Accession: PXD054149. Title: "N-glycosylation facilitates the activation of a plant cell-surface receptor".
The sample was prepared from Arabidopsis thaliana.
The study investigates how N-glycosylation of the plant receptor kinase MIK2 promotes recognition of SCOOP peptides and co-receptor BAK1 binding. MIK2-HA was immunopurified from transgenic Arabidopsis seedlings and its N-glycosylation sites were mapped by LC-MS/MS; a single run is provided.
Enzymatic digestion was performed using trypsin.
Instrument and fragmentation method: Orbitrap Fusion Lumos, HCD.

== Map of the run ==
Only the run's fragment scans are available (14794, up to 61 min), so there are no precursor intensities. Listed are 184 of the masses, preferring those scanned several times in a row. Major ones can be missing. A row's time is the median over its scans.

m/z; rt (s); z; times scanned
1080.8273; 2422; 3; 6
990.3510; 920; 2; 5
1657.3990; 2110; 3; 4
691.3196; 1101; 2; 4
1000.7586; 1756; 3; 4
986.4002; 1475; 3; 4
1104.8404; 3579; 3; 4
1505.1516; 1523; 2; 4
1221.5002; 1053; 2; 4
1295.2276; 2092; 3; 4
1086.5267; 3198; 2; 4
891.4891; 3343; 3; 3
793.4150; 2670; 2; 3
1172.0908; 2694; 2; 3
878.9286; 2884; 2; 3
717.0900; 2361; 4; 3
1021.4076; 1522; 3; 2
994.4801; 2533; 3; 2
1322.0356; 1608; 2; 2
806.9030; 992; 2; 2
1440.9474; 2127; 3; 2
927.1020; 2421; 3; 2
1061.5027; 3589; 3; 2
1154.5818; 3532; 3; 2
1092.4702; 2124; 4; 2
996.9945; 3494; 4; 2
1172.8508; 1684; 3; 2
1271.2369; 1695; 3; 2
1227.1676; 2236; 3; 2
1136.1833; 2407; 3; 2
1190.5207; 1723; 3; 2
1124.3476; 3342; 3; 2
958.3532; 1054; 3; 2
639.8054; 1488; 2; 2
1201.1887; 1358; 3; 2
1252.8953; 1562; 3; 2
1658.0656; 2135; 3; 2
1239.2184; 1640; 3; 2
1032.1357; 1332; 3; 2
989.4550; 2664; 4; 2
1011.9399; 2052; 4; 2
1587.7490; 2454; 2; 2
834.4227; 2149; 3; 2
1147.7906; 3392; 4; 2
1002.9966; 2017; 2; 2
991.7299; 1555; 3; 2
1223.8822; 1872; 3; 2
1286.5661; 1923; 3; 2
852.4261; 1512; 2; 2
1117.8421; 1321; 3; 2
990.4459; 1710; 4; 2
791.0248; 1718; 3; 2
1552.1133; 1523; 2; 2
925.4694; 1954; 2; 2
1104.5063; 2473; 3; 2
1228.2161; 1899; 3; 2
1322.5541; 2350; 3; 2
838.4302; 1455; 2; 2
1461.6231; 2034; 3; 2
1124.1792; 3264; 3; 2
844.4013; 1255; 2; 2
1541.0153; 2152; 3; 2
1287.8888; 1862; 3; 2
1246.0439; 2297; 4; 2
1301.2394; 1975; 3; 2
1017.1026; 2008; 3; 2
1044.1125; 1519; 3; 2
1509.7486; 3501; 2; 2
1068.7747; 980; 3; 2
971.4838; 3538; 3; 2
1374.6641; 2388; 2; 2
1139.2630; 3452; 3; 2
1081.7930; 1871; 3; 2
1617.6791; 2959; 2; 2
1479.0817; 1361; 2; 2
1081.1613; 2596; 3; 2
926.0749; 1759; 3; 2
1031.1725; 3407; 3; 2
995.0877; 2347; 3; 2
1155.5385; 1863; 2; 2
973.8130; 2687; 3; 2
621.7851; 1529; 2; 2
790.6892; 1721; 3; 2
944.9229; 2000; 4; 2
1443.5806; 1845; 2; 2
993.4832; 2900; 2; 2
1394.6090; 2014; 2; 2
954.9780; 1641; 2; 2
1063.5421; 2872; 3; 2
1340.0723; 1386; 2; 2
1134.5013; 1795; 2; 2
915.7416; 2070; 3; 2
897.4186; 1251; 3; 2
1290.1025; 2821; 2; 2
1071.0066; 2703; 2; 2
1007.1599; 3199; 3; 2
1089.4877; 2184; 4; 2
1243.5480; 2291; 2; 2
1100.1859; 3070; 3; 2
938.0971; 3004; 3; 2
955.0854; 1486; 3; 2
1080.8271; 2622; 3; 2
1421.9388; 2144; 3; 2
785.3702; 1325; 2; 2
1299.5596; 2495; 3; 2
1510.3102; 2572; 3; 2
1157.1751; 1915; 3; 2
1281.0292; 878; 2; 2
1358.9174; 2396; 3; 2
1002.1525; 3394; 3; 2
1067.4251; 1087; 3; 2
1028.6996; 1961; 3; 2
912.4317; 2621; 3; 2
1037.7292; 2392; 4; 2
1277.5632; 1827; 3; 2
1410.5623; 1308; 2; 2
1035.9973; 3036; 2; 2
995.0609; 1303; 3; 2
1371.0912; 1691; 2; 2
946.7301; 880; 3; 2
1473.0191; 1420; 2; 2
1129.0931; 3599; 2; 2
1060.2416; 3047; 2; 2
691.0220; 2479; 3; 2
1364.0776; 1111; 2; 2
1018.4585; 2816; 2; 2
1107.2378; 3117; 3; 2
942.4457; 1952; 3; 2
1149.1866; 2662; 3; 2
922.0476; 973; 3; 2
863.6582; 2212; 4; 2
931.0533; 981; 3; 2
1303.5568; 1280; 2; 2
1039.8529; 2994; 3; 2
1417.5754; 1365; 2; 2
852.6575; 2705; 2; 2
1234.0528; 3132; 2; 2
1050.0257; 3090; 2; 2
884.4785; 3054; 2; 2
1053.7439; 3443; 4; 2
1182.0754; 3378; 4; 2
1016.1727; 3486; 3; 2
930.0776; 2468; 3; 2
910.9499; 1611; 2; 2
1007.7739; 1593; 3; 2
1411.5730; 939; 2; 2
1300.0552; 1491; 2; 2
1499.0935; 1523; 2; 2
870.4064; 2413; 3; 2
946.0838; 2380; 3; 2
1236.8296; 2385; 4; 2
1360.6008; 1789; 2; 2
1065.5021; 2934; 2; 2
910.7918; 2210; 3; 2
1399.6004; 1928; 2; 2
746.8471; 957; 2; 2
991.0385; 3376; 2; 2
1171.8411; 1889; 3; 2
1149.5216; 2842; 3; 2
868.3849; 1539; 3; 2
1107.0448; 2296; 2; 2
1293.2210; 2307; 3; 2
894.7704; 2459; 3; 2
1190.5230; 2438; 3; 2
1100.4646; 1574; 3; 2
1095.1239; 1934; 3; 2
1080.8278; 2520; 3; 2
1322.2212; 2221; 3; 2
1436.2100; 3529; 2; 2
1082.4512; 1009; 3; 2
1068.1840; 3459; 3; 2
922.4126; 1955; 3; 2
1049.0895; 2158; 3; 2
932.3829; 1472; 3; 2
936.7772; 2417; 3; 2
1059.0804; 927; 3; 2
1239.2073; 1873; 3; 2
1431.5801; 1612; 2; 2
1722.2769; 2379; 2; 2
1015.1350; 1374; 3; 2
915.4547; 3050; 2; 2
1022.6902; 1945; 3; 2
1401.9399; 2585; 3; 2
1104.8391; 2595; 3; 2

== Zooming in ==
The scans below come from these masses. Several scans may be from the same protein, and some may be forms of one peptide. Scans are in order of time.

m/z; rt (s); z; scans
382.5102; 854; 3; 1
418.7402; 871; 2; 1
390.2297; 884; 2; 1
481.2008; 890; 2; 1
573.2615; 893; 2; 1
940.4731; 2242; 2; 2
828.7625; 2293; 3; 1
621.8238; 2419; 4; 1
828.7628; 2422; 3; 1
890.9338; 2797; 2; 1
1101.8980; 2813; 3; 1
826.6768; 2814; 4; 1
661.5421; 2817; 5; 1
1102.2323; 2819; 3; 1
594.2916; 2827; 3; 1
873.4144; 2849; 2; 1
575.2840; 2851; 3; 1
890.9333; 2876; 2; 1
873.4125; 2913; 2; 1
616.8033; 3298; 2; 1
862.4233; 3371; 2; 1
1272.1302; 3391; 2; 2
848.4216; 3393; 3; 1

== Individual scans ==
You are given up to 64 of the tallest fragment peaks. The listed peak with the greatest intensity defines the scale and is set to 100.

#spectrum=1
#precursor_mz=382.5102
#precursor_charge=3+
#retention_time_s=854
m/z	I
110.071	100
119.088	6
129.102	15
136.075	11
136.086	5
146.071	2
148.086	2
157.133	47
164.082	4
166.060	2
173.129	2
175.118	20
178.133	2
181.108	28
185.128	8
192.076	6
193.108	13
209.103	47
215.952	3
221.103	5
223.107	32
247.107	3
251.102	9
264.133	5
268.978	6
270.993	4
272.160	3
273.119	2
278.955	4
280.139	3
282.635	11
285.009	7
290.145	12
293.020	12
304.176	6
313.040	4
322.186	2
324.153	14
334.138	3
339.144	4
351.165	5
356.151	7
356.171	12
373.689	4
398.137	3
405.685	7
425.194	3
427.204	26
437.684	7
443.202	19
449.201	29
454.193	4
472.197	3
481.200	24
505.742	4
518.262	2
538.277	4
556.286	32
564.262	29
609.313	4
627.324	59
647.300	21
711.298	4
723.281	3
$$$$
Ions assigned: 110.071 is immonium H | 136.075 is immonium Y | 157.133 is a2+ | 175.118 is y1+ | 185.128 is b2+ | 272.160 is b3+ | 273.119 is y2-NH3+ | 282.635 is y4++ | 290.145 is y2+ | 324.153 is y5-CH4SO++ | 356.151 is y5++ | 398.137 is internal-SYM(+15.99) | 405.685 is y6-CH4SO++ | 427.204 is y3+ | 437.684 is y6++ | 449.201 is y7-CH4SO++ | 472.197 is y7-H2O++ | 481.200 is y7++ | 518.262 is b5-CH4SO+ | 564.262 is y4+ | 647.300 is y5-CH4SO+ | 711.298 is y5+
Proposed sequence: ALSYM(+15.99)HHDR (0.99)

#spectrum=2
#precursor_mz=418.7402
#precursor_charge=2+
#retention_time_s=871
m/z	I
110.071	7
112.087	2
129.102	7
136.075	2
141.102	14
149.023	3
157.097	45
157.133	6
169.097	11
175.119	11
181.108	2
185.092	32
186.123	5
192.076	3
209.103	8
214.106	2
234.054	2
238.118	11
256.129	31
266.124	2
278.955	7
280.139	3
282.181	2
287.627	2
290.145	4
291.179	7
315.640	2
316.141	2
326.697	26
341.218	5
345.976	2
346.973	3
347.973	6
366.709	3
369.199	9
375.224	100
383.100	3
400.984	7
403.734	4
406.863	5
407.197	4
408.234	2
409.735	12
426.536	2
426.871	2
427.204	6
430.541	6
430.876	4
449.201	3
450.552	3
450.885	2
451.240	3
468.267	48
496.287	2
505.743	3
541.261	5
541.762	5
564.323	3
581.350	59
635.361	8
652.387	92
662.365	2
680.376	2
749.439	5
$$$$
Ions assigned: 110.071 is immonium H | 112.087 is immonium R-NH3 | 141.102 is internal-PA-CO | 157.097 is a2+ | 169.097 is internal-PA | 175.119 is y1+ | 185.092 is b2+ | 238.118 is b3-H2O+ | 256.129 is b3+ | 282.181 is internal-PAI | 291.179 is y4++ | 326.697 is y5++ | 366.709 is y6-NH3++ | 369.199 is y2+ | 375.224 is y6++ | 409.735 is prec-H2O++ | 451.240 is y3-NH3+ | 468.267 is y3+ | 564.323 is y4-NH3+ | 581.350 is y4+ | 635.361 is y5-NH3+ | 652.387 is y5+ | 662.365 is b6+ | 749.439 is y6+
Proposed sequence: SPAIVH(+57.02)R (0.90)

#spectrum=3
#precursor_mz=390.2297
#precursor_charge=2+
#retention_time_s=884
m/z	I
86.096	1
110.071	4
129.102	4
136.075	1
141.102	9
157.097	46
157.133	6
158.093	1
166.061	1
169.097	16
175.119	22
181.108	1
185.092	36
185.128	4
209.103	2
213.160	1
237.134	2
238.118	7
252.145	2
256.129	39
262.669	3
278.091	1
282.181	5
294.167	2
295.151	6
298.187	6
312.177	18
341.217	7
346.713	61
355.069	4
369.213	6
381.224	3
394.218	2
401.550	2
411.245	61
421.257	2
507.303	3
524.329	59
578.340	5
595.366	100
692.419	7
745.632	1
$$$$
Compared with scan 2, the neutral mass is about 57.02 Da lighter. Shared peaks include scan 2's b2+, b3+ and y1+. Shifted by that mass, divided by the ion's charge: that scan's y2+ to 312.177, y3+ to 411.245, y4+ to 524.329, y4++ to 262.669, y5+ to 595.366.
Ions assigned: 86.096 is immonium L/I | 110.071 is immonium H | 141.102 is internal-PA-CO | 157.097 is a2+ | 157.133 is internal-AI-CO | 158.093 is y1-NH3+ | 169.097 is internal-PA | 175.119 is y1+ | 185.092 is b2+ | 185.128 is internal-AI | 213.160 is internal-IV | 237.134 is internal-VH | 238.118 is b3-H2O+ | 256.129 is b3+ | 262.669 is y4++ | 282.181 is internal-PAI | 294.167 is b6-H2O++ | 295.151 is y2-NH3+ | 298.187 is y5++ | 312.177 is y2+ | 341.217 is a4+ | 346.713 is y6++ | 369.213 is b4+ | 381.224 is prec-H2O++ | 394.218 is y3-NH3+ | 411.245 is y3+ | 421.257 is internal-AIVH | 507.303 is y4-NH3+ | 524.329 is y4+ | 578.340 is y5-NH3+ | 595.366 is y5+ | 692.419 is y6+
Proposed sequence: SPAIVHR (0.99)

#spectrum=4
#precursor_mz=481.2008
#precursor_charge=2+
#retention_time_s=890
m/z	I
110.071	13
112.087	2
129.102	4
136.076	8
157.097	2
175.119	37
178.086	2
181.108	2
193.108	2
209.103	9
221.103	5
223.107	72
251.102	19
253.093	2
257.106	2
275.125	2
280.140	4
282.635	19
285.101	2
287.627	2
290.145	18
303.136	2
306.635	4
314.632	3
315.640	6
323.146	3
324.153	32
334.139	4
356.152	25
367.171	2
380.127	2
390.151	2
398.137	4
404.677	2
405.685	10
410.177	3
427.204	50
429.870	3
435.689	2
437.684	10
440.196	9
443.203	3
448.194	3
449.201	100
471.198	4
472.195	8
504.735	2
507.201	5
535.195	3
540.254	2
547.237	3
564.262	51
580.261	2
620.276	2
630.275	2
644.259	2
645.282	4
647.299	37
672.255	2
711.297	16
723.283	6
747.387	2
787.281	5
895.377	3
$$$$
Compared with scan 1, this peptide measures about 184.12 Da lighter. Shared peaks include that scan's y1+, y2+, y3+, y4+, y4++, y5+, y5++ and y6++.
Ions assigned: 110.071 is immonium H | 112.087 is immonium R-NH3 | 136.076 is immonium Y | 175.119 is y1+ | 223.107 is a2+ | 251.102 is b2+ | 253.093 is internal-HD | 257.106 is internal-M(+15.99)H-CO | 275.125 is internal-HH | 282.635 is y4++ | 285.101 is internal-M(+15.99)H | 290.145 is y2+ | 324.153 is y5-CH4SO++ | 334.139 is b3-CH4SO+ | 356.152 is y5++ | 380.127 is b3-H2O+ | 390.151 is internal-HHD | 398.137 is b3+ | 405.685 is y6-CH4SO++ | 410.177 is y3-NH3+ | 427.204 is y3+ | 437.684 is y6++ | 449.201 is prec-CH4SO++ | 471.198 is b4-CH4SO+ | 472.195 is prec-H2O++ | 507.201 is a4+ | 535.195 is b4+ | 547.237 is y4-NH3+ | 564.262 is y4+ | 644.259 is a5+ | 647.299 is y5-CH4SO+ | 672.255 is b5+ | 711.297 is y5+ | 723.283 is b6-CH4SO+ | 787.281 is b6+
Proposed sequence: SYM(+15.99)HHDR (0.99)

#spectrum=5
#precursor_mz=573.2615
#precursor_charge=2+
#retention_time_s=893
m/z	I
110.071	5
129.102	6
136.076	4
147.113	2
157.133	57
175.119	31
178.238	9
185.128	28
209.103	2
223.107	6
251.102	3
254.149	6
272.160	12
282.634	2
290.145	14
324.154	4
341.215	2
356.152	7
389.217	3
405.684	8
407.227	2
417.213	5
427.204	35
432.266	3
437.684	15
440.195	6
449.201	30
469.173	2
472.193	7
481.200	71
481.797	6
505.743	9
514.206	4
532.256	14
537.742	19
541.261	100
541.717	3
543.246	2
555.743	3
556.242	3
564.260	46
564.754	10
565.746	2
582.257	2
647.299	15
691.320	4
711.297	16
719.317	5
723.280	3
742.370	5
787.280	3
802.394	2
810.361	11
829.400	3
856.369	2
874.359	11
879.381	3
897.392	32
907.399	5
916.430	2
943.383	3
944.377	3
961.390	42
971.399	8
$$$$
The same neutral mass as scan 1, in a different charge state. The peaks in common include scan 1's y2+, y3+, y4+, y4++, y5+, y5++, y6++ and y7++.
Ions assigned: 110.071 is immonium H | 136.076 is immonium Y | 157.133 is a2+ | 175.119 is y1+ | 185.128 is b2+ | 223.107 is internal-SY-CO | 251.102 is internal-SY | 254.149 is b3-H2O+ | 272.160 is b3+ | 282.634 is y4++ | 290.145 is y2+ | 324.154 is y5-CH4SO++ | 356.152 is y5++ | 405.684 is y6-CH4SO++ | 417.213 is b4-H2O+ | 427.204 is y3+ | 437.684 is y6++ | 449.201 is y7-CH4SO++ | 472.193 is y7-H2O++ | 481.200 is y7++ | 505.743 is y8-CH4SO++ | 537.742 is y8++ | 541.261 is prec-CH4SO++ | 564.260 is y4+ | 582.257 is b5+ | 647.299 is y5-CH4SO+ | 691.320 is a6+ | 711.297 is y5+ | 719.317 is b6+ | 810.361 is y6-CH4SO+ | 856.369 is b7+ | 874.359 is y6+ | 897.392 is y7-CH4SO+ | 907.399 is b8-CH4SO+ | 943.383 is y7-H2O+ | 961.390 is y7+ | 971.399 is b8+
Proposed sequence: ALSYM(+15.99)HHDR (0.99)

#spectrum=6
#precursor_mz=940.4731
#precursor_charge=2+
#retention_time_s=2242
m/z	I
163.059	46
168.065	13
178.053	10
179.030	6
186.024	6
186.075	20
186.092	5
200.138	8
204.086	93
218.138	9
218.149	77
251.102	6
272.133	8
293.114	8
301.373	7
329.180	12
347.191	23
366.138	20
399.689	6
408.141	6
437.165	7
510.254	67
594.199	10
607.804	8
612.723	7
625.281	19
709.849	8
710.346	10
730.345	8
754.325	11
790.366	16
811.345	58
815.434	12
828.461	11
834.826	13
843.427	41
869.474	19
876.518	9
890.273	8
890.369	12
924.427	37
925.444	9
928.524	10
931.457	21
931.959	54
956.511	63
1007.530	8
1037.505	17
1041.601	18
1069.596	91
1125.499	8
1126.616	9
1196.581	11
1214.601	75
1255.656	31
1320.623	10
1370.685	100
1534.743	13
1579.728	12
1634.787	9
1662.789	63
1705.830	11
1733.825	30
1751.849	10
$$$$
Ions assigned: 200.138 is y2-H2O+ | 218.149 is y2+ | 272.133 is b2+ | 293.114 is internal-YE | 329.180 is y3-H2O+ | 347.191 is y3+ | 408.141 is internal-EDY | 510.254 is y4+ | 625.281 is y5+ | 730.345 is b7+ | 754.325 is y6+ | 811.345 is y7+ | 815.434 is a8+ | 843.427 is b8+ | 924.427 is y8+ | 931.457 is prec-H2O++ | 931.959 is prec-NH3++ | 956.511 is b9+ | 1037.505 is y9+ | 1041.601 is a10+ | 1069.596 is b10+ | 1126.616 is b11+ | 1255.656 is b12+ | 1370.685 is b13+ | 1634.787 is a15+ | 1662.789 is b15+ | 1705.830 is y16-H2O+ | 1733.825 is b16+
Proposed sequence: RDISSGNILLGEDYEAK (0.99)

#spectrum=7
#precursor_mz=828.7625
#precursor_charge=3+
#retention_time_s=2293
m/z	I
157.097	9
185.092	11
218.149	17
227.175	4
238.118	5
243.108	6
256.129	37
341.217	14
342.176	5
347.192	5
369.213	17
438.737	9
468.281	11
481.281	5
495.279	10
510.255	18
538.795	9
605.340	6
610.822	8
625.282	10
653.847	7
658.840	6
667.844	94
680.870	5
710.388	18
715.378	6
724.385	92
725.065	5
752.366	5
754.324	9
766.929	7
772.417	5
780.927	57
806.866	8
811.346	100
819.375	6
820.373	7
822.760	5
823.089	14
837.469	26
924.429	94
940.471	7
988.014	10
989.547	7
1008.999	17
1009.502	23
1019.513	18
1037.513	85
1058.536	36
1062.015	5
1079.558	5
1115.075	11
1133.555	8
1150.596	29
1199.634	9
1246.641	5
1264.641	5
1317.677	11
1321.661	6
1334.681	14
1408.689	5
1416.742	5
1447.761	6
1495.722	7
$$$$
Compared with scan 6, the neutral mass is about 604.33 Da heavier. The peaks in common include that scan's y2+, y3+, y4+, y5+, y6+, y7+, y8+ and y9+. Moved by the same mass: that scan's b7+ to 1334.681 (b13+ here), b8+ to 1447.761 (b14+ here).
Ions assigned: 157.097 is a2+ | 185.092 is b2+ | 218.149 is y2+ | 227.175 is internal-IL | 238.118 is b3-H2O+ | 256.129 is b3+ | 341.217 is a4+ | 347.192 is y3+ | 369.213 is b4+ | 438.737 is b8++ | 468.281 is b5+ | 495.279 is b9++ | 510.255 is y4+ | 538.795 is b10++ | 605.340 is b6+ | 610.822 is b12++ | 625.282 is y5+ | 658.840 is b13-H2O++ | 667.844 is b13++ | 715.378 is b14-H2O++ | 724.385 is b14++ | 754.324 is y6+ | 772.417 is b15-NH3++ | 780.927 is b15++ | 811.346 is y7+ | 822.760 is prec-H2O+++ | 823.089 is prec-NH3+++ | 837.469 is b16++ | 924.429 is y8+ | 940.471 is y17++ | 988.014 is b19++ | 989.547 is b9+ | 1008.999 is y18++ | 1009.502 is y18++ isotope | 1037.513 is y9+ | 1058.536 is y19++ | 1115.075 is y20++ | 1150.596 is y10+ | 1264.641 is y11+ | 1321.661 is y12+ | 1334.681 is b13+ | 1408.689 is y13+ | 1447.761 is b14+ | 1495.722 is y14+
Proposed sequence: SPAIVHRDISSGNILLGEDYEAK (0.99)

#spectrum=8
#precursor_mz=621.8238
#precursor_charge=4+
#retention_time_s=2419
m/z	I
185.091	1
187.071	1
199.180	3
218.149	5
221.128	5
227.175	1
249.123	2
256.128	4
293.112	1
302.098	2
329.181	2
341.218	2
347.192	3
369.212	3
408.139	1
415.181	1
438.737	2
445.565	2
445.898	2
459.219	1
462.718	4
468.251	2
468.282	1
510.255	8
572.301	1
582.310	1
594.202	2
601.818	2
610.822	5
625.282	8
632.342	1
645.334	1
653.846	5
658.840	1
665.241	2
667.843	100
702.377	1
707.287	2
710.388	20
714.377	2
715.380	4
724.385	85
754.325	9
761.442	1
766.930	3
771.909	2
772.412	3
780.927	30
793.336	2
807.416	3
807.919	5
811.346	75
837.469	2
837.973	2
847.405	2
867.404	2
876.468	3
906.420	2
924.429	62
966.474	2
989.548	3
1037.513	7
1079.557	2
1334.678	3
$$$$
Same neutral mass as scan 7, in a different charge state, but 2 min later. The peaks in common include that scan's y2+, y3+, y4+, y5+, y6+, y7+, y8+ and y9+.
Ions assigned: 185.091 is b2+ | 187.071 is internal-GE | 199.180 is internal-IL-CO | 218.149 is y2+ | 227.175 is internal-IL | 256.128 is b3+ | 293.112 is internal-YE | 302.098 is internal-GED | 329.181 is y3-H2O+ | 341.218 is a4+ | 347.192 is y3+ | 369.212 is b4+ | 408.139 is internal-EDY | 415.181 is internal-LGED | 438.737 is b8++ | 445.565 is b13+++ | 445.898 is b13+++ isotope | 462.718 is y8++ | 468.282 is b5+ | 510.255 is y4+ | 582.310 is b11++ | 601.818 is b12-H2O++ | 610.822 is b12++ | 625.282 is y5+ | 658.840 is b13-H2O++ | 667.843 is b13++ | 715.380 is b14-H2O++ | 724.385 is b14++ | 754.325 is y6+ | 761.442 is b7+ | 772.412 is b15-NH3++ | 780.927 is b15++ | 793.336 is y7-H2O+ | 811.346 is y7+ | 837.469 is b16++ | 837.973 is b16++ isotope | 876.468 is b8+ | 906.420 is y8-H2O+ | 924.429 is y8+ | 989.548 is b9+ | 1037.513 is y9+ | 1334.678 is b13+
Proposed sequence: SPAIVHRDISSGNILLGEDYEAK (0.99)

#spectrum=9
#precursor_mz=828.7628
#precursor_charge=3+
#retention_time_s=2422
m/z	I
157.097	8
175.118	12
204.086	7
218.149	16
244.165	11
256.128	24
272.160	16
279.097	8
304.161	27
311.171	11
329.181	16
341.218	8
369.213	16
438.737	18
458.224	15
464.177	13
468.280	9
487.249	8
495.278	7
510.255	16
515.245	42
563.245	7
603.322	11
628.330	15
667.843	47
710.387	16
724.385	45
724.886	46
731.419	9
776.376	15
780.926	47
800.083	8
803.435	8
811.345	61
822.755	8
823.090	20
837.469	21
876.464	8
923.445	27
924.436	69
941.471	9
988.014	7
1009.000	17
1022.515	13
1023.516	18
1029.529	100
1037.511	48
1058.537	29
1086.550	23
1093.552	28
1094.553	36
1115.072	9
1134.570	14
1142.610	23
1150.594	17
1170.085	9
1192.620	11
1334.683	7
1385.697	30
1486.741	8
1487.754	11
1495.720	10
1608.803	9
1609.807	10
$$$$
Same neutral mass as scan 8, in a different charge state and at about the same time. The peaks in common include scan 8's b14++, b15++, b16++, y2+, y4+, y7+, y8+ and y9+.
Ions assigned: 157.097 is a2+ | 218.149 is y2+ | 256.128 is b3+ | 279.097 is internal-DY | 329.181 is y3-H2O+ | 341.218 is a4+ | 369.213 is b4+ | 438.737 is b8++ | 468.280 is b5+ | 495.278 is b9++ | 510.255 is y4+ | 667.843 is b13++ | 724.385 is b14++ | 724.886 is b14++ isotope | 780.926 is b15++ | 811.345 is y7+ | 822.755 is prec-H2O+++ | 823.090 is prec-NH3+++ | 837.469 is b16++ | 876.464 is b8+ | 924.436 is y8+ | 988.014 is b19++ | 1009.000 is y18++ | 1037.511 is y9+ | 1058.537 is y19++ | 1115.072 is y20++ | 1150.594 is y10+ | 1334.683 is b13+ | 1495.720 is y14+ | 1608.803 is y15+ | 1609.807 is y15+ isotope
Proposed sequence: SPAIVHRDISSGNILLGEDYEAK (0.99)

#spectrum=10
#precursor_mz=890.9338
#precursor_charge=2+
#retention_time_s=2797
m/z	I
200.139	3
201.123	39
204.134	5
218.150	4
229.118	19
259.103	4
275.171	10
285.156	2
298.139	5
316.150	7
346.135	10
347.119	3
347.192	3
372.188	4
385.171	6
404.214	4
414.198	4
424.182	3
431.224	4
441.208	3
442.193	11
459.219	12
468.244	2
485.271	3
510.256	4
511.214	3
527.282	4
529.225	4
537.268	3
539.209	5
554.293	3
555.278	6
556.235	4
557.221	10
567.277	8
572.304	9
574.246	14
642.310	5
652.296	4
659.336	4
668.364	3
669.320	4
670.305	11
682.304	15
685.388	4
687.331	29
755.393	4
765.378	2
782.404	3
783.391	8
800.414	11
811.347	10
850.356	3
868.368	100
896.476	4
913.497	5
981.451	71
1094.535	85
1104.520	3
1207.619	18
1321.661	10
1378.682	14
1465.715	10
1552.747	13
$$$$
Ions assigned: 200.139 is y2-H2O+ | 201.123 is a2+ | 218.150 is y2+ | 229.118 is b2+ | 259.103 is internal-SGN | 285.156 is internal-GNI | 298.139 is b3-H2O+ | 316.150 is b3+ | 346.135 is internal-SSGN | 372.188 is internal-SGNI | 385.171 is b4-H2O+ | 404.214 is y3+ | 442.193 is b5-H2O+ | 556.235 is b6-H2O+ | 557.221 is b6-NH3+ | 567.277 is y4+ | 574.246 is b6+ | 659.336 is a7+ | 669.320 is b7-H2O+ | 670.305 is b7-NH3+ | 682.304 is y5+ | 687.331 is b7+ | 782.404 is b8-H2O+ | 783.391 is b8-NH3+ | 800.414 is b8+ | 811.347 is y6+ | 850.356 is y7-H2O+ | 868.368 is y7+ | 896.476 is b9-NH3+ | 913.497 is b9+ | 981.451 is y8+ | 1094.535 is y9+ | 1207.619 is y10+ | 1321.661 is y11+ | 1378.682 is y12+ | 1465.715 is y13+ | 1552.747 is y14+
Proposed sequence: DISSGNILLGEDYE(+57.02)AK (0.40); alternatively DISSGNILLGEDYEAK(+57.02) (0.20); alternatively DISSGNILLGED(+57.02)YEAK (0.15)
Same sequence; the site is what is uncertain.

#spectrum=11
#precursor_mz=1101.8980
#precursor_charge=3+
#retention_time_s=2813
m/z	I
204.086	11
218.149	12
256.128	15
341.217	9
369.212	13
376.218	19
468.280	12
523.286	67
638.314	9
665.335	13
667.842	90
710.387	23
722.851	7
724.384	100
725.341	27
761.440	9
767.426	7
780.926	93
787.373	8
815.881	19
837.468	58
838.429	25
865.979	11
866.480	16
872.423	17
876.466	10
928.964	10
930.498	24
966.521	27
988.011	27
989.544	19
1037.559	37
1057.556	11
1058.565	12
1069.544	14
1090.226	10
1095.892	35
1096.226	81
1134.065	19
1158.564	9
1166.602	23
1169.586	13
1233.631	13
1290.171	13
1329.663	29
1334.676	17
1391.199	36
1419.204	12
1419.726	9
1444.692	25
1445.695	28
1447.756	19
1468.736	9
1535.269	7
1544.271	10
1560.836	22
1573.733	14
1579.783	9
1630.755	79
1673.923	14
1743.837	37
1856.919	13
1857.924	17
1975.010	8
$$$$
Against scan 9, this peptide measures about 819.41 Da heavier. The peaks in common include that scan's b8+, b13+, b13++, b14++, b15++, b16++, b19++ and y2+. Shifted by that mass: scan 9's y4+ to 1329.663 (y12+ here), y7+ to 1630.755 (y15+ here), y8+ to 1743.837 (y16+ here), y9+ to 1856.919 (y17+ here).
Ions assigned: 218.149 is y2+ | 256.128 is b3+ | 341.217 is a4+ | 369.212 is b4+ | 376.218 is y4+ | 468.280 is b5+ | 523.286 is y5+ | 638.314 is y6+ | 665.335 is y12++ | 667.842 is b13++ | 722.851 is y13++ | 724.384 is b14++ | 725.341 is y7+ | 761.440 is b7+ | 780.926 is b15++ | 787.373 is y14++ | 815.881 is y15++ | 837.468 is b16++ | 838.429 is y8+ | 865.979 is b17++ | 866.480 is b17++ isotope | 872.423 is y16++ | 876.466 is b8+ | 928.964 is y17++ | 930.498 is b18++ | 966.521 is y9+ | 988.011 is b19++ | 989.544 is b9+ | 1037.559 is y10+ | 1058.565 is b10-H2O+ | 1069.544 is b20++ | 1095.892 is prec-H2O+++ | 1096.226 is prec-NH3+++ | 1134.065 is b21++ | 1166.602 is y11+ | 1169.586 is b22++ | 1233.631 is b23++ | 1290.171 is b24++ | 1329.663 is y12+ | 1334.676 is b13+ | 1391.199 is b26++ | 1444.692 is y13+ | 1445.695 is y13+ isotope | 1447.756 is b14+ | 1535.269 is b29-NH3++ | 1560.836 is b15+ | 1573.733 is y14+ | 1630.755 is y15+ | 1673.923 is b16+ | 1743.837 is y16+ | 1856.919 is y17+ | 1857.924 is y17+ isotope | 1975.010 is b19+
Proposed sequence: SPAIVHRDISSGNILLGEDYEAKISDFGTAK (0.99)

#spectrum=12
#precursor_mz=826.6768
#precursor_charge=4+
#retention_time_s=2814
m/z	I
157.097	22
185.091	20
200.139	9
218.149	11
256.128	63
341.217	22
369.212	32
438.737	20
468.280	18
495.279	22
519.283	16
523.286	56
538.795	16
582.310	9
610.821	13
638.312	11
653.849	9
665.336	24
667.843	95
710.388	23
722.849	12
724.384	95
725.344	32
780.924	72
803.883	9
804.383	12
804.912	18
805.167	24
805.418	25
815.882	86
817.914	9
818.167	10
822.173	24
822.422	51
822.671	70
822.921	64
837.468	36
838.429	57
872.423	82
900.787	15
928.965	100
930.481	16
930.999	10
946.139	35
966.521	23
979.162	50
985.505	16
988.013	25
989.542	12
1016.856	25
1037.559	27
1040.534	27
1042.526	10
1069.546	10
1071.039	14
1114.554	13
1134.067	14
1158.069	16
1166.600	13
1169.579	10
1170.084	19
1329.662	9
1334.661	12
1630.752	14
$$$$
The same neutral mass as scan 11, at another charge and at about the same time. Shared peaks include scan 11's y11+, y12+, y12++, y13++, y15+, y15++, y16++ and y17++.
Ions assigned: 157.097 is a2+ | 185.091 is b2+ | 200.139 is y2-H2O+ | 218.149 is y2+ | 256.128 is b3+ | 341.217 is a4+ | 369.212 is b4+ | 438.737 is b8++ | 468.280 is b5+ | 495.279 is b9++ | 519.283 is y10++ | 523.286 is y5+ | 538.795 is b10++ | 582.310 is b11++ | 610.821 is b12++ | 638.312 is y6+ | 665.336 is y12++ | 667.843 is b13++ | 722.849 is y13++ | 724.384 is b14++ | 725.344 is y7+ | 780.924 is b15++ | 804.912 is y30++++ | 805.167 is y30++++ isotope | 805.418 is y30++++ 2nd isotope | 815.882 is y15++ | 822.173 is prec-H2O++++ | 822.422 is prec-NH3++++ | 822.671 is prec-NH3++++ isotope | 822.921 is prec-NH3++++ 2nd isotope | 837.468 is b16++ | 838.429 is y8+ | 872.423 is y16++ | 928.965 is y17++ | 946.139 is y26+++ | 966.521 is y9+ | 979.162 is y27+++ | 985.505 is y18++ | 988.013 is b19++ | 989.542 is b9+ | 1016.856 is y28+++ | 1037.559 is y10+ | 1040.534 is y29+++ | 1042.526 is y19++ | 1069.546 is b20++ | 1071.039 is y20++ | 1114.554 is y21++ | 1134.067 is b21++ | 1158.069 is y22++ | 1166.600 is y11+ | 1169.579 is b22++ | 1170.084 is b22++ isotope | 1329.662 is y12+ | 1630.752 is y15+
Proposed sequence: SPAIVHRDISSGNILLGEDYEAKISDFGTAK (0.99)

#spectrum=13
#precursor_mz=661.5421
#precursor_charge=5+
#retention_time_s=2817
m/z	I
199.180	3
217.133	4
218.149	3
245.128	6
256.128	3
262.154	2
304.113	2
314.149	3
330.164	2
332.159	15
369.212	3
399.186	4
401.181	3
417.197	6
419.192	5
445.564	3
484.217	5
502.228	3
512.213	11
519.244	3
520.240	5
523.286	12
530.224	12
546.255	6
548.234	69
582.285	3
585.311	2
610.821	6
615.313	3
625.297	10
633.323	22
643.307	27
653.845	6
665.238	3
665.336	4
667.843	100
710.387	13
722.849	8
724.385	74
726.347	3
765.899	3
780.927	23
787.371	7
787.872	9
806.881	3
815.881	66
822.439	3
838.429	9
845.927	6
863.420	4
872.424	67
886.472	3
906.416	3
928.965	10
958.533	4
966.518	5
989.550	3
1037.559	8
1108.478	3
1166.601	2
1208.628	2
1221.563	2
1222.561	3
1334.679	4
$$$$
Same neutral mass as scan 11, at another charge and at about the same time. The peaks in common include that scan's y10+, y11+, y12++, y13++, y14++, y15++, y16++ and y17++.
Ions assigned: 218.149 is y2+ | 256.128 is b3+ | 369.212 is b4+ | 445.564 is b13+++ | 523.286 is y5+ | 610.821 is b12++ | 665.336 is y12++ | 667.843 is b13++ | 722.849 is y13++ | 724.385 is b14++ | 780.927 is b15++ | 787.371 is y14++ | 787.872 is y14++ isotope | 806.881 is y15-H2O++ | 815.881 is y15++ | 838.429 is y8+ | 863.420 is y16-H2O++ | 872.424 is y16++ | 928.965 is y17++ | 966.518 is y9+ | 989.550 is b9+ | 1037.559 is y10+ | 1166.601 is y11+ | 1334.679 is b13+
Proposed sequence: SPAIVHRDISSGNILLGEDYEAKISDFGTAK (0.99)

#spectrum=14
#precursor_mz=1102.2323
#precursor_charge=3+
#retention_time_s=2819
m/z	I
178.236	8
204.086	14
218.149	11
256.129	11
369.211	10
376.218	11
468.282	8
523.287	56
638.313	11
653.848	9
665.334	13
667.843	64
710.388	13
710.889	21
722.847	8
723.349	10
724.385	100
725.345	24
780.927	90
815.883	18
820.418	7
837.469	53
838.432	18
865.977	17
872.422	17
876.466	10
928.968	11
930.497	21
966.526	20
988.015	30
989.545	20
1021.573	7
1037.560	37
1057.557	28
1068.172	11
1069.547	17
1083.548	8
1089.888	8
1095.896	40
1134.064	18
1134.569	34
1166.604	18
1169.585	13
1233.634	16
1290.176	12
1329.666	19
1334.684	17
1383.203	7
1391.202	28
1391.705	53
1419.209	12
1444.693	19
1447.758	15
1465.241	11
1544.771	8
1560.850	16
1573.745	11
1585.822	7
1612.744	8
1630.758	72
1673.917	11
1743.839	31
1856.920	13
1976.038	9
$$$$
Ions assigned: 218.149 is y2+ | 256.129 is b3+ | 369.211 is b4+ | 376.218 is y4+ | 468.282 is b5+ | 523.287 is y5+ | 638.313 is y6+ | 665.334 is y12++ | 667.843 is b13++ | 722.847 is y13++ | 723.349 is y13++ isotope | 724.385 is b14++ | 725.345 is y7+ | 780.927 is b15++ | 815.883 is y15++ | 820.418 is y8-H2O+ | 837.469 is b16++ | 838.432 is y8+ | 865.977 is b17++ | 872.422 is y16++ | 876.466 is b8+ | 928.968 is y17++ | 930.497 is b18++ | 966.526 is y9+ | 988.015 is b19++ | 989.545 is b9+ | 1037.560 is y10+ | 1069.547 is b20++ | 1095.896 is prec-H2O+++ | 1134.064 is b21++ | 1134.569 is b21++ isotope | 1166.604 is y11+ | 1169.585 is b22++ | 1233.634 is b23++ | 1290.176 is b24++ | 1329.666 is y12+ | 1334.684 is b13+ | 1391.202 is b26++ | 1391.705 is b26++ isotope | 1444.693 is y13+ | 1447.758 is b14+ | 1560.850 is b15+ | 1573.745 is y14+ | 1612.744 is y15-H2O+ | 1630.758 is y15+ | 1673.917 is b16+ | 1743.839 is y16+ | 1856.920 is y17+
Proposed sequence: SPAIVHRDISSGNILLGEDYEAKISDFGTAK picked at isotope +1 (0.99)

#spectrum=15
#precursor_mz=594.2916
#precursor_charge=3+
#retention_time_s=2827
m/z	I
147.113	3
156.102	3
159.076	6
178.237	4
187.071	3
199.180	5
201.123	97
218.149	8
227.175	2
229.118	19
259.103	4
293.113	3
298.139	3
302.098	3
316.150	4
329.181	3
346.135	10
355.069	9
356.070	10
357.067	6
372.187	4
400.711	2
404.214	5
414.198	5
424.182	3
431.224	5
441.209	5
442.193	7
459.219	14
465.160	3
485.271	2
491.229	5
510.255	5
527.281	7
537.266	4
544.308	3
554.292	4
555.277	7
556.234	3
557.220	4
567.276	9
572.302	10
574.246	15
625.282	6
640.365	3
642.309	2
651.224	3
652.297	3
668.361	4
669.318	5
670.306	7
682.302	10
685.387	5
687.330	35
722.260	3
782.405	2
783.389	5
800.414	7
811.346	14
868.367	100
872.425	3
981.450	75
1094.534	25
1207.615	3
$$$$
Ions assigned: 147.113 is y1+ | 159.076 is internal-GE-CO | 187.071 is internal-GE | 199.180 is internal-IL-CO | 201.123 is a2+ | 218.149 is y2+ | 227.175 is internal-IL | 229.118 is b2+ | 259.103 is internal-SGN | 298.139 is b3-H2O+ | 302.098 is internal-GED | 316.150 is b3+ | 346.135 is internal-SSGN | 372.187 is internal-SGNI | 404.214 is y3+ | 442.193 is b5-H2O+ | 465.160 is internal-DYE(+57.02) | 491.229 is y8++ | 556.234 is b6-H2O+ | 557.220 is b6-NH3+ | 567.276 is y4+ | 574.246 is b6+ | 669.318 is b7-H2O+ | 670.306 is b7-NH3+ | 682.302 is y5+ | 687.330 is b7+ | 782.405 is b8-H2O+ | 783.389 is b8-NH3+ | 800.414 is b8+ | 811.346 is y6+ | 868.367 is y7+ | 981.450 is y8+ | 1094.534 is y9+ | 1207.615 is y10+
Proposed sequence: DISSGNILLGEDYE(+57.02)AK (0.50); alternatively DISSGNILLGE(+57.02)DYEAK (0.15); alternatively DISSGNILLGED(+57.02)YEAK (0.10)
Same sequence; the site is what is uncertain.

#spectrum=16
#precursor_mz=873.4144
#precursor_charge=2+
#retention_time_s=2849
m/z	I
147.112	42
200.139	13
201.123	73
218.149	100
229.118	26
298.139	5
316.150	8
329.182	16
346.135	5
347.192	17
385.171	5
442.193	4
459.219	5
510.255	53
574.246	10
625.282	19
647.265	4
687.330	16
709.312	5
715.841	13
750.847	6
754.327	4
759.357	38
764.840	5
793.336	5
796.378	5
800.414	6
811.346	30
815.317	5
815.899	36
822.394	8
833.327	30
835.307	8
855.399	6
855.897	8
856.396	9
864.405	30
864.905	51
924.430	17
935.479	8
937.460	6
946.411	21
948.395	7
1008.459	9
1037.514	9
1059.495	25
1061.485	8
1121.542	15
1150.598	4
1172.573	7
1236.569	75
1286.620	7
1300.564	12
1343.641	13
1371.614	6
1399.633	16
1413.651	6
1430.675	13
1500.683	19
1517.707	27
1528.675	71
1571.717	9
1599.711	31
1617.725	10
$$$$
Ions assigned: none made
Proposed sequence: no reliable match

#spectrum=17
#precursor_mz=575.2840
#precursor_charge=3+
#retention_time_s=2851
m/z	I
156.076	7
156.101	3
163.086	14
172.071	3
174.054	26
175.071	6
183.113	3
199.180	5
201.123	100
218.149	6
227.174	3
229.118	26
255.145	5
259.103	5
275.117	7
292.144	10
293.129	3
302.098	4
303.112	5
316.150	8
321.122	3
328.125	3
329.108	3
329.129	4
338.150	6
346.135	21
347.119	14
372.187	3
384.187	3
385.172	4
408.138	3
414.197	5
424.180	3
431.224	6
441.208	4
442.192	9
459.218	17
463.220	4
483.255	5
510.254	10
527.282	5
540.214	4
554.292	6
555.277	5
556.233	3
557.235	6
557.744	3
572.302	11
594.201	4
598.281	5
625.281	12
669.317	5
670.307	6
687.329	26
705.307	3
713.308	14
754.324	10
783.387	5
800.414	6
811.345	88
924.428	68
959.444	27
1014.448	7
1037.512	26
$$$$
Against scan 6, this peptide measures about 156.10 Da lighter. The peaks in common include scan 6's y2+, y4+, y5+, y6+, y7+, y8+ and y9+. Moved by the same mass: scan 6's b8+ to 687.329 (b7+ here), b9+ to 800.414 (b8+ here).
Ions assigned: 172.071 is internal-GN | 175.071 is internal-SS | 199.180 is internal-IL-CO | 201.123 is a2+ | 218.149 is y2+ | 227.174 is internal-IL | 229.118 is b2+ | 259.103 is internal-SGN | 302.098 is internal-GED | 316.150 is b3+ | 346.135 is internal-SSGN | 372.187 is internal-SGNI | 385.172 is b4-H2O+ | 408.138 is internal-EDY | 442.192 is b5-H2O+ | 510.254 is y4+ | 556.233 is b6-H2O+ | 625.281 is y5+ | 669.317 is b7-H2O+ | 670.307 is b7-NH3+ | 687.329 is b7+ | 754.324 is y6+ | 783.387 is b8-NH3+ | 800.414 is b8+ | 811.345 is y7+ | 924.428 is y8+ | 1037.512 is y9+
Proposed sequence: DISSGNILLGEDYEAK (0.99)

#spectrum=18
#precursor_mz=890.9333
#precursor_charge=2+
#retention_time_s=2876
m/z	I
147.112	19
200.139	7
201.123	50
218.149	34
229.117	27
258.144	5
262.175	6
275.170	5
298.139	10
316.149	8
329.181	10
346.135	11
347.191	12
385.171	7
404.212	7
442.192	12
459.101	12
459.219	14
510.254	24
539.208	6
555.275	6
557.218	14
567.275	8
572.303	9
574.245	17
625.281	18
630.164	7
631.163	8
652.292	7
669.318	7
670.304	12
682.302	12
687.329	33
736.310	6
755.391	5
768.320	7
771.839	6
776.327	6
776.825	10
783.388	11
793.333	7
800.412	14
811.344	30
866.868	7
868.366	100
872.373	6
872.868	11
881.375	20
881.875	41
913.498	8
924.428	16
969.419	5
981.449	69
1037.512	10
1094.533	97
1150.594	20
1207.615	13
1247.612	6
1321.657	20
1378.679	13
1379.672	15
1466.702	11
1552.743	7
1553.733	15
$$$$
Ions assigned: 147.112 is y1+ | 200.139 is y2-H2O+ | 201.123 is a2+ | 218.149 is y2+ | 229.117 is b2+ | 298.139 is b3-H2O+ | 316.149 is b3+ | 329.181 is y3-H2O+ | 346.135 is internal-SSGN | 347.191 is y3+ | 385.171 is b4-H2O+ | 442.192 is b5-H2O+ | 510.254 is y4+ | 557.218 is b6-NH3+ | 574.245 is b6+ | 625.281 is y5+ | 669.318 is b7-H2O+ | 670.304 is b7-NH3+ | 687.329 is b7+ | 783.388 is b8-NH3+ | 793.333 is y6-H2O+ | 800.412 is b8+ | 811.344 is y6+ | 868.366 is y7+ | 913.498 is b9+ | 981.449 is y8+ | 1094.533 is y9+ | 1207.615 is y10+ | 1321.657 is y11+ | 1378.679 is y12+ | 1379.672 is y12+ isotope | 1552.743 is y14+
Proposed sequence: DISSGNILLGE(+57.02)DYEAK (0.40); alternatively DISSGNILLGED(+57.02)YEAK (0.30)
Same sequence; the site is what is uncertain.

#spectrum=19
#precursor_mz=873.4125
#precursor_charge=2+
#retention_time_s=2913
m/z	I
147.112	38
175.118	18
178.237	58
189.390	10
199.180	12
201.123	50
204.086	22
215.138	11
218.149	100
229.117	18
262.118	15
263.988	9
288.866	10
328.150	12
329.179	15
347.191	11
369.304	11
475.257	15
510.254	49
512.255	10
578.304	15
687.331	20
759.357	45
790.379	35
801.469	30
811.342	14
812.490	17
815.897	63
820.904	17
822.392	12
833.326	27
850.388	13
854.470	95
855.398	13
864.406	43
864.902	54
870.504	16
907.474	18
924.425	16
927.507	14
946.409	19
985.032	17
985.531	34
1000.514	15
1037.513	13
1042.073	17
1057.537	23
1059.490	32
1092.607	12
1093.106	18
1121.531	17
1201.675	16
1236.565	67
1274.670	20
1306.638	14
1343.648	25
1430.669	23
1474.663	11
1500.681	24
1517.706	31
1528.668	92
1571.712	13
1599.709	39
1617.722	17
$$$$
Relative to scan 17, this peptide measures about 21.98 Da heavier. The peaks in common include that scan's b2+, b7+, y2+ and y4+. Moved by the same mass: that scan's y7+ to 833.326, y8+ to 946.409, y9+ to 1059.490.
Ions assigned: 147.112 is y1+ | 201.123 is a2+ | 218.149 is y2+ | 229.117 is b2+ | 329.179 is y3-H2O+ | 347.191 is y3+ | 510.254 is y4+ | 687.331 is b7+ | 759.357 is y14++ | 815.897 is y15++ | 833.326 is y7+ | 864.406 is prec-H2O++ | 864.902 is prec-NH3++ | 946.409 is y8+ | 1059.490 is y9+ | 1121.531 is b11+ | 1236.565 is b12+ | 1343.648 is y12+ | 1430.669 is y13+ | 1500.681 is y14-NH3+ | 1517.706 is y14+ | 1528.668 is b14+ | 1571.712 is a15+ | 1599.709 is b15+
Proposed sequence: DISSGNILLGEDYEAK + a sodium ion in place of a proton (+21.982 Da) (site open) (0.90)

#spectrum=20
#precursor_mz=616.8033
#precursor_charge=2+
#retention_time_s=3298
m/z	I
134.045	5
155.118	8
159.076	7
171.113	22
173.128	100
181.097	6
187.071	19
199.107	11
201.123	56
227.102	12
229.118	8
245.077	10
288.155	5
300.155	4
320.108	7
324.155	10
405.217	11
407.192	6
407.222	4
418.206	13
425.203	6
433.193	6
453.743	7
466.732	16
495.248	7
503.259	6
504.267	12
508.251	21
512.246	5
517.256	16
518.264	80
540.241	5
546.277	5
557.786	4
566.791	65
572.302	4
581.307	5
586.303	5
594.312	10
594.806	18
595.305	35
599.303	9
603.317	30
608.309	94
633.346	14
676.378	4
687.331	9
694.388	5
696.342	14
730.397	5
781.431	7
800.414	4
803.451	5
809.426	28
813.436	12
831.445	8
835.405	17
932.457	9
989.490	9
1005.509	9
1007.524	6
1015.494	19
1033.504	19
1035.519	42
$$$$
Compared with scan 17, this peptide measures about 491.24 Da lighter. The peaks in common include that scan's b2+, b7+ and b8+. Shifted by that mass: scan 17's y5+ to 134.045 (y1+ here), y7+ to 320.108 (y3+ here), y8+ to 433.193 (y4+ here), y9+ to 546.277 (y5+ here).
Ions assigned: 134.045 is y1+ | 201.123 is a2+ | 229.118 is b2+ | 245.077 is y2-H2O+ | 288.155 is a3+ | 320.108 is y3+ | 433.193 is y4+ | 546.277 is y5+ | 687.331 is b7+ | 800.414 is b8+
Proposed sequence: DISSGNILLGED (0.70)

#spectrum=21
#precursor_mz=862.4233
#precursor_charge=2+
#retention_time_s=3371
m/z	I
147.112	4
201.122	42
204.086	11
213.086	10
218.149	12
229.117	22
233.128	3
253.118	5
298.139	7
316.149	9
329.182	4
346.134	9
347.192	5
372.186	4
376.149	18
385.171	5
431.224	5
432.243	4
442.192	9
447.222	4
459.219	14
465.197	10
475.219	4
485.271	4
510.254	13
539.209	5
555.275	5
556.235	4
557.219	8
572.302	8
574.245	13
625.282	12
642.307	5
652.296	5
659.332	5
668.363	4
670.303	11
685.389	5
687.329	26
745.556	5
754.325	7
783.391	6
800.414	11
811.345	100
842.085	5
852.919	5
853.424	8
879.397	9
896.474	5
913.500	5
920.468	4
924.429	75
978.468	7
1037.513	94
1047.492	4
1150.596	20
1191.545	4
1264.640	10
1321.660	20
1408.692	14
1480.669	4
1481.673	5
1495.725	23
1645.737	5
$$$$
Same neutral mass as scan 17, at another charge, but 9 min later. Shared peaks include that scan's b8+, y2+, y4+, y5+, y6+, y7+, y8+ and y9+.
Ions assigned: 147.112 is y1+ | 201.122 is a2+ | 218.149 is y2+ | 229.117 is b2+ | 298.139 is b3-H2O+ | 316.149 is b3+ | 329.182 is y3-H2O+ | 346.134 is internal-SSGN | 347.192 is y3+ | 372.186 is internal-SGNI | 385.171 is b4-H2O+ | 442.192 is b5-H2O+ | 510.254 is y4+ | 556.235 is b6-H2O+ | 557.219 is b6-NH3+ | 574.245 is b6+ | 625.282 is y5+ | 659.332 is a7+ | 670.303 is b7-NH3+ | 687.329 is b7+ | 754.325 is y6+ | 783.391 is b8-NH3+ | 800.414 is b8+ | 811.345 is y7+ | 853.424 is prec-H2O++ | 896.474 is b9-NH3+ | 913.500 is b9+ | 924.429 is y8+ | 1037.513 is y9+ | 1150.596 is y10+ | 1264.640 is y11+ | 1321.660 is y12+ | 1408.692 is y13+ | 1495.725 is y14+
Proposed sequence: DISSGNILLGEDYEAK (0.99)

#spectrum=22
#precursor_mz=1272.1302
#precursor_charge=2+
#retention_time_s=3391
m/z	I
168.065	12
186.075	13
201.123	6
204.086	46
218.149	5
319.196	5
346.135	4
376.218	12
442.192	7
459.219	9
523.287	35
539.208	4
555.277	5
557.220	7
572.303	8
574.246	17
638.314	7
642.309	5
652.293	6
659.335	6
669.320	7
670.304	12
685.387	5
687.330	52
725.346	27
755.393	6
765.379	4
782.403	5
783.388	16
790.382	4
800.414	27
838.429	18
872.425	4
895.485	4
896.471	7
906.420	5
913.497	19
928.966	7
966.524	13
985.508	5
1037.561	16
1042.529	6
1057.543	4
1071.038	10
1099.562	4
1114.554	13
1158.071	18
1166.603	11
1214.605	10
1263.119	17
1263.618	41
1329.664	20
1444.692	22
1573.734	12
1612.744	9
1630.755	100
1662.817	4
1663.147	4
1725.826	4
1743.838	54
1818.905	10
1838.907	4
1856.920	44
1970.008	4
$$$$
Compared with scan 11, the neutral mass is about 760.43 Da lighter. The peaks in common include that scan's y12+, y13+, y14+, y15+, y16+, y16++, y17+ and y17++. Shifted by that mass: scan 11's b13+ to 574.246 (b6+ here), b14+ to 687.330 (b7+ here), b15+ to 800.414 (b8+ here), b16+ to 913.497 (b9+ here).
Ions assigned: 201.123 is a2+ | 218.149 is y2+ | 319.196 is y3+ | 346.135 is internal-SSGN | 376.218 is y4+ | 442.192 is b5-H2O+ | 523.287 is y5+ | 557.220 is b6-NH3+ | 574.246 is b6+ | 638.314 is y6+ | 659.335 is a7+ | 669.320 is b7-H2O+ | 670.304 is b7-NH3+ | 687.330 is b7+ | 725.346 is y7+ | 782.403 is b8-H2O+ | 783.388 is b8-NH3+ | 800.414 is b8+ | 838.429 is y8+ | 872.425 is y16++ | 895.485 is b9-H2O+ | 896.471 is b9-NH3+ | 913.497 is b9+ | 928.966 is y17++ | 966.524 is y9+ | 985.508 is y18++ | 1037.561 is y10+ | 1042.529 is y19++ | 1071.038 is y20++ | 1099.562 is b11+ | 1114.554 is y21++ | 1158.071 is y22++ | 1166.603 is y11+ | 1263.119 is prec-H2O++ | 1263.618 is prec-NH3++ | 1329.664 is y12+ | 1444.692 is y13+ | 1573.734 is y14+ | 1612.744 is y15-H2O+ | 1630.755 is y15+ | 1725.826 is y16-H2O+ | 1743.838 is y16+ | 1818.905 is b17+ | 1838.907 is y17-H2O+ | 1856.920 is y17+ | 1970.008 is y18+
Proposed sequence: DISSGNILLGEDYEAKISDFGTAK (0.99)

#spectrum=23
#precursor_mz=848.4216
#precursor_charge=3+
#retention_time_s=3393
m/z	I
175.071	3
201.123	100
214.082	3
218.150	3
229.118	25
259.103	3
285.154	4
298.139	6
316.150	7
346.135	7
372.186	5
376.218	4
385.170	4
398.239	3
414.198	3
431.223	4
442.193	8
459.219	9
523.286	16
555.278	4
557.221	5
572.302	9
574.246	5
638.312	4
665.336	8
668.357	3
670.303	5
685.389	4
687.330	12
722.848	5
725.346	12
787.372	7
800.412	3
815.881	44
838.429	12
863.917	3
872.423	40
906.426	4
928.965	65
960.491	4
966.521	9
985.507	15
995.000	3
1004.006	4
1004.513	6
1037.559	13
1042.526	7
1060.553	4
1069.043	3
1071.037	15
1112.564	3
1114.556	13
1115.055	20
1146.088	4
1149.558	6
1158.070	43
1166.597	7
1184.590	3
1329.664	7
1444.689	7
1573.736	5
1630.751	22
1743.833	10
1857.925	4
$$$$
Same neutral mass as scan 22, at another charge and at about the same time. Recurring here: that scan's y16+, y16++, y17++, y18++, y19++, y20++, y21++ and y22++.
Ions assigned: 175.071 is internal-SS | 201.123 is a2+ | 218.150 is y2+ | 229.118 is b2+ | 259.103 is internal-SGN | 285.154 is internal-GNI | 298.139 is b3-H2O+ | 316.150 is b3+ | 346.135 is internal-SSGN | 372.186 is internal-SGNI | 376.218 is y4+ | 385.170 is b4-H2O+ | 398.239 is internal-GNIL | 442.193 is b5-H2O+ | 523.286 is y5+ | 557.221 is b6-NH3+ | 574.246 is b6+ | 638.312 is y6+ | 665.336 is y12++ | 670.303 is b7-NH3+ | 687.330 is b7+ | 722.848 is y13++ | 725.346 is y7+ | 787.372 is y14++ | 800.412 is b8+ | 815.881 is y15++ | 838.429 is y8+ | 863.917 is y16-NH3++ | 872.423 is y16++ | 928.965 is y17++ | 966.521 is y9+ | 985.507 is y18++ | 1037.559 is y10+ | 1042.526 is y19++ | 1071.037 is y20++ | 1114.556 is y21++ | 1115.055 is y21++ isotope | 1158.070 is y22++ | 1166.597 is y11+ | 1329.664 is y12+ | 1444.689 is y13+ | 1573.736 is y14+ | 1630.751 is y15+ | 1743.833 is y16+
Proposed sequence: DISSGNILLGEDYEAKISDFGTAK (0.99)

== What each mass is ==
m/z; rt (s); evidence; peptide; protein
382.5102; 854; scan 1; ALSYM(+15.99)HHDR; MIK2 (or a close relative)
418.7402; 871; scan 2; SPAIVH(+57.02)R; MIK2
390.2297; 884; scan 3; SPAIVHR; MIK2
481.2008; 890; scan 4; SYM(+15.99)HHDR; MIK2 (or a close relative)
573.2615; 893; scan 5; ALSYM(+15.99)HHDR; MIK2 (or a close relative)
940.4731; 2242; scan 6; RDISSGNILLGEDYEAK; MIK2
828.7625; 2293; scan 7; SPAIVHRDISSGNILLGEDYEAK; MIK2
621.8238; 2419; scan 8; SPAIVHRDISSGNILLGEDYEAK; MIK2
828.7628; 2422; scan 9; SPAIVHRDISSGNILLGEDYEAK; MIK2
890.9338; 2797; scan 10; DISSGNILLGEDYE(+57.02)AK (only a guess); MIK2, if the peptide is right
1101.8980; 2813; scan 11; SPAIVHRDISSGNILLGEDYEAKISDFGTAK; MIK2
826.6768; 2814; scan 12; SPAIVHRDISSGNILLGEDYEAKISDFGTAK; MIK2
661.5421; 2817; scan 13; SPAIVHRDISSGNILLGEDYEAKISDFGTAK; MIK2
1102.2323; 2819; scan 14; SPAIVHRDISSGNILLGEDYEAKISDFGTAK picked at isotope +1; MIK2
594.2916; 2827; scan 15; DISSGNILLGEDYE(+57.02)AK (only a guess); MIK2, if the peptide is right
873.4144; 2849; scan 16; unknown; -
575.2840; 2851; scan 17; DISSGNILLGEDYEAK; MIK2
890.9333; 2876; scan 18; DISSGNILLGE(+57.02)DYEAK (only a guess); MIK2, if the peptide is right
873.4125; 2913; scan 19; DISSGNILLGEDYEAK + a sodium ion in place of a proton (+21.982 Da) (site open); MIK2
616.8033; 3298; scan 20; DISSGNILLGED (uncertain); MIK2, if the peptide is right
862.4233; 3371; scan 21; DISSGNILLGEDYEAK; MIK2
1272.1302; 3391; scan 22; DISSGNILLGEDYEAKISDFGTAK; MIK2
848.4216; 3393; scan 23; DISSGNILLGEDYEAKISDFGTAK; MIK2

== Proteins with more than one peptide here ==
- Scans 1, 2, 3, 4, 5, 6, 7, 8, 9, 11, 12, 13, 14, 17, 19, 21, 22 and 23: 8 peptides of MDIS1-interacting receptor like kinase 2 (MIK2, Q8VZG8). These scans cover residues 889-928 of its 1045 residues. 2 of the peptides could also come from a close relative. Scans 10, 15, 18 and 20 may belong here too.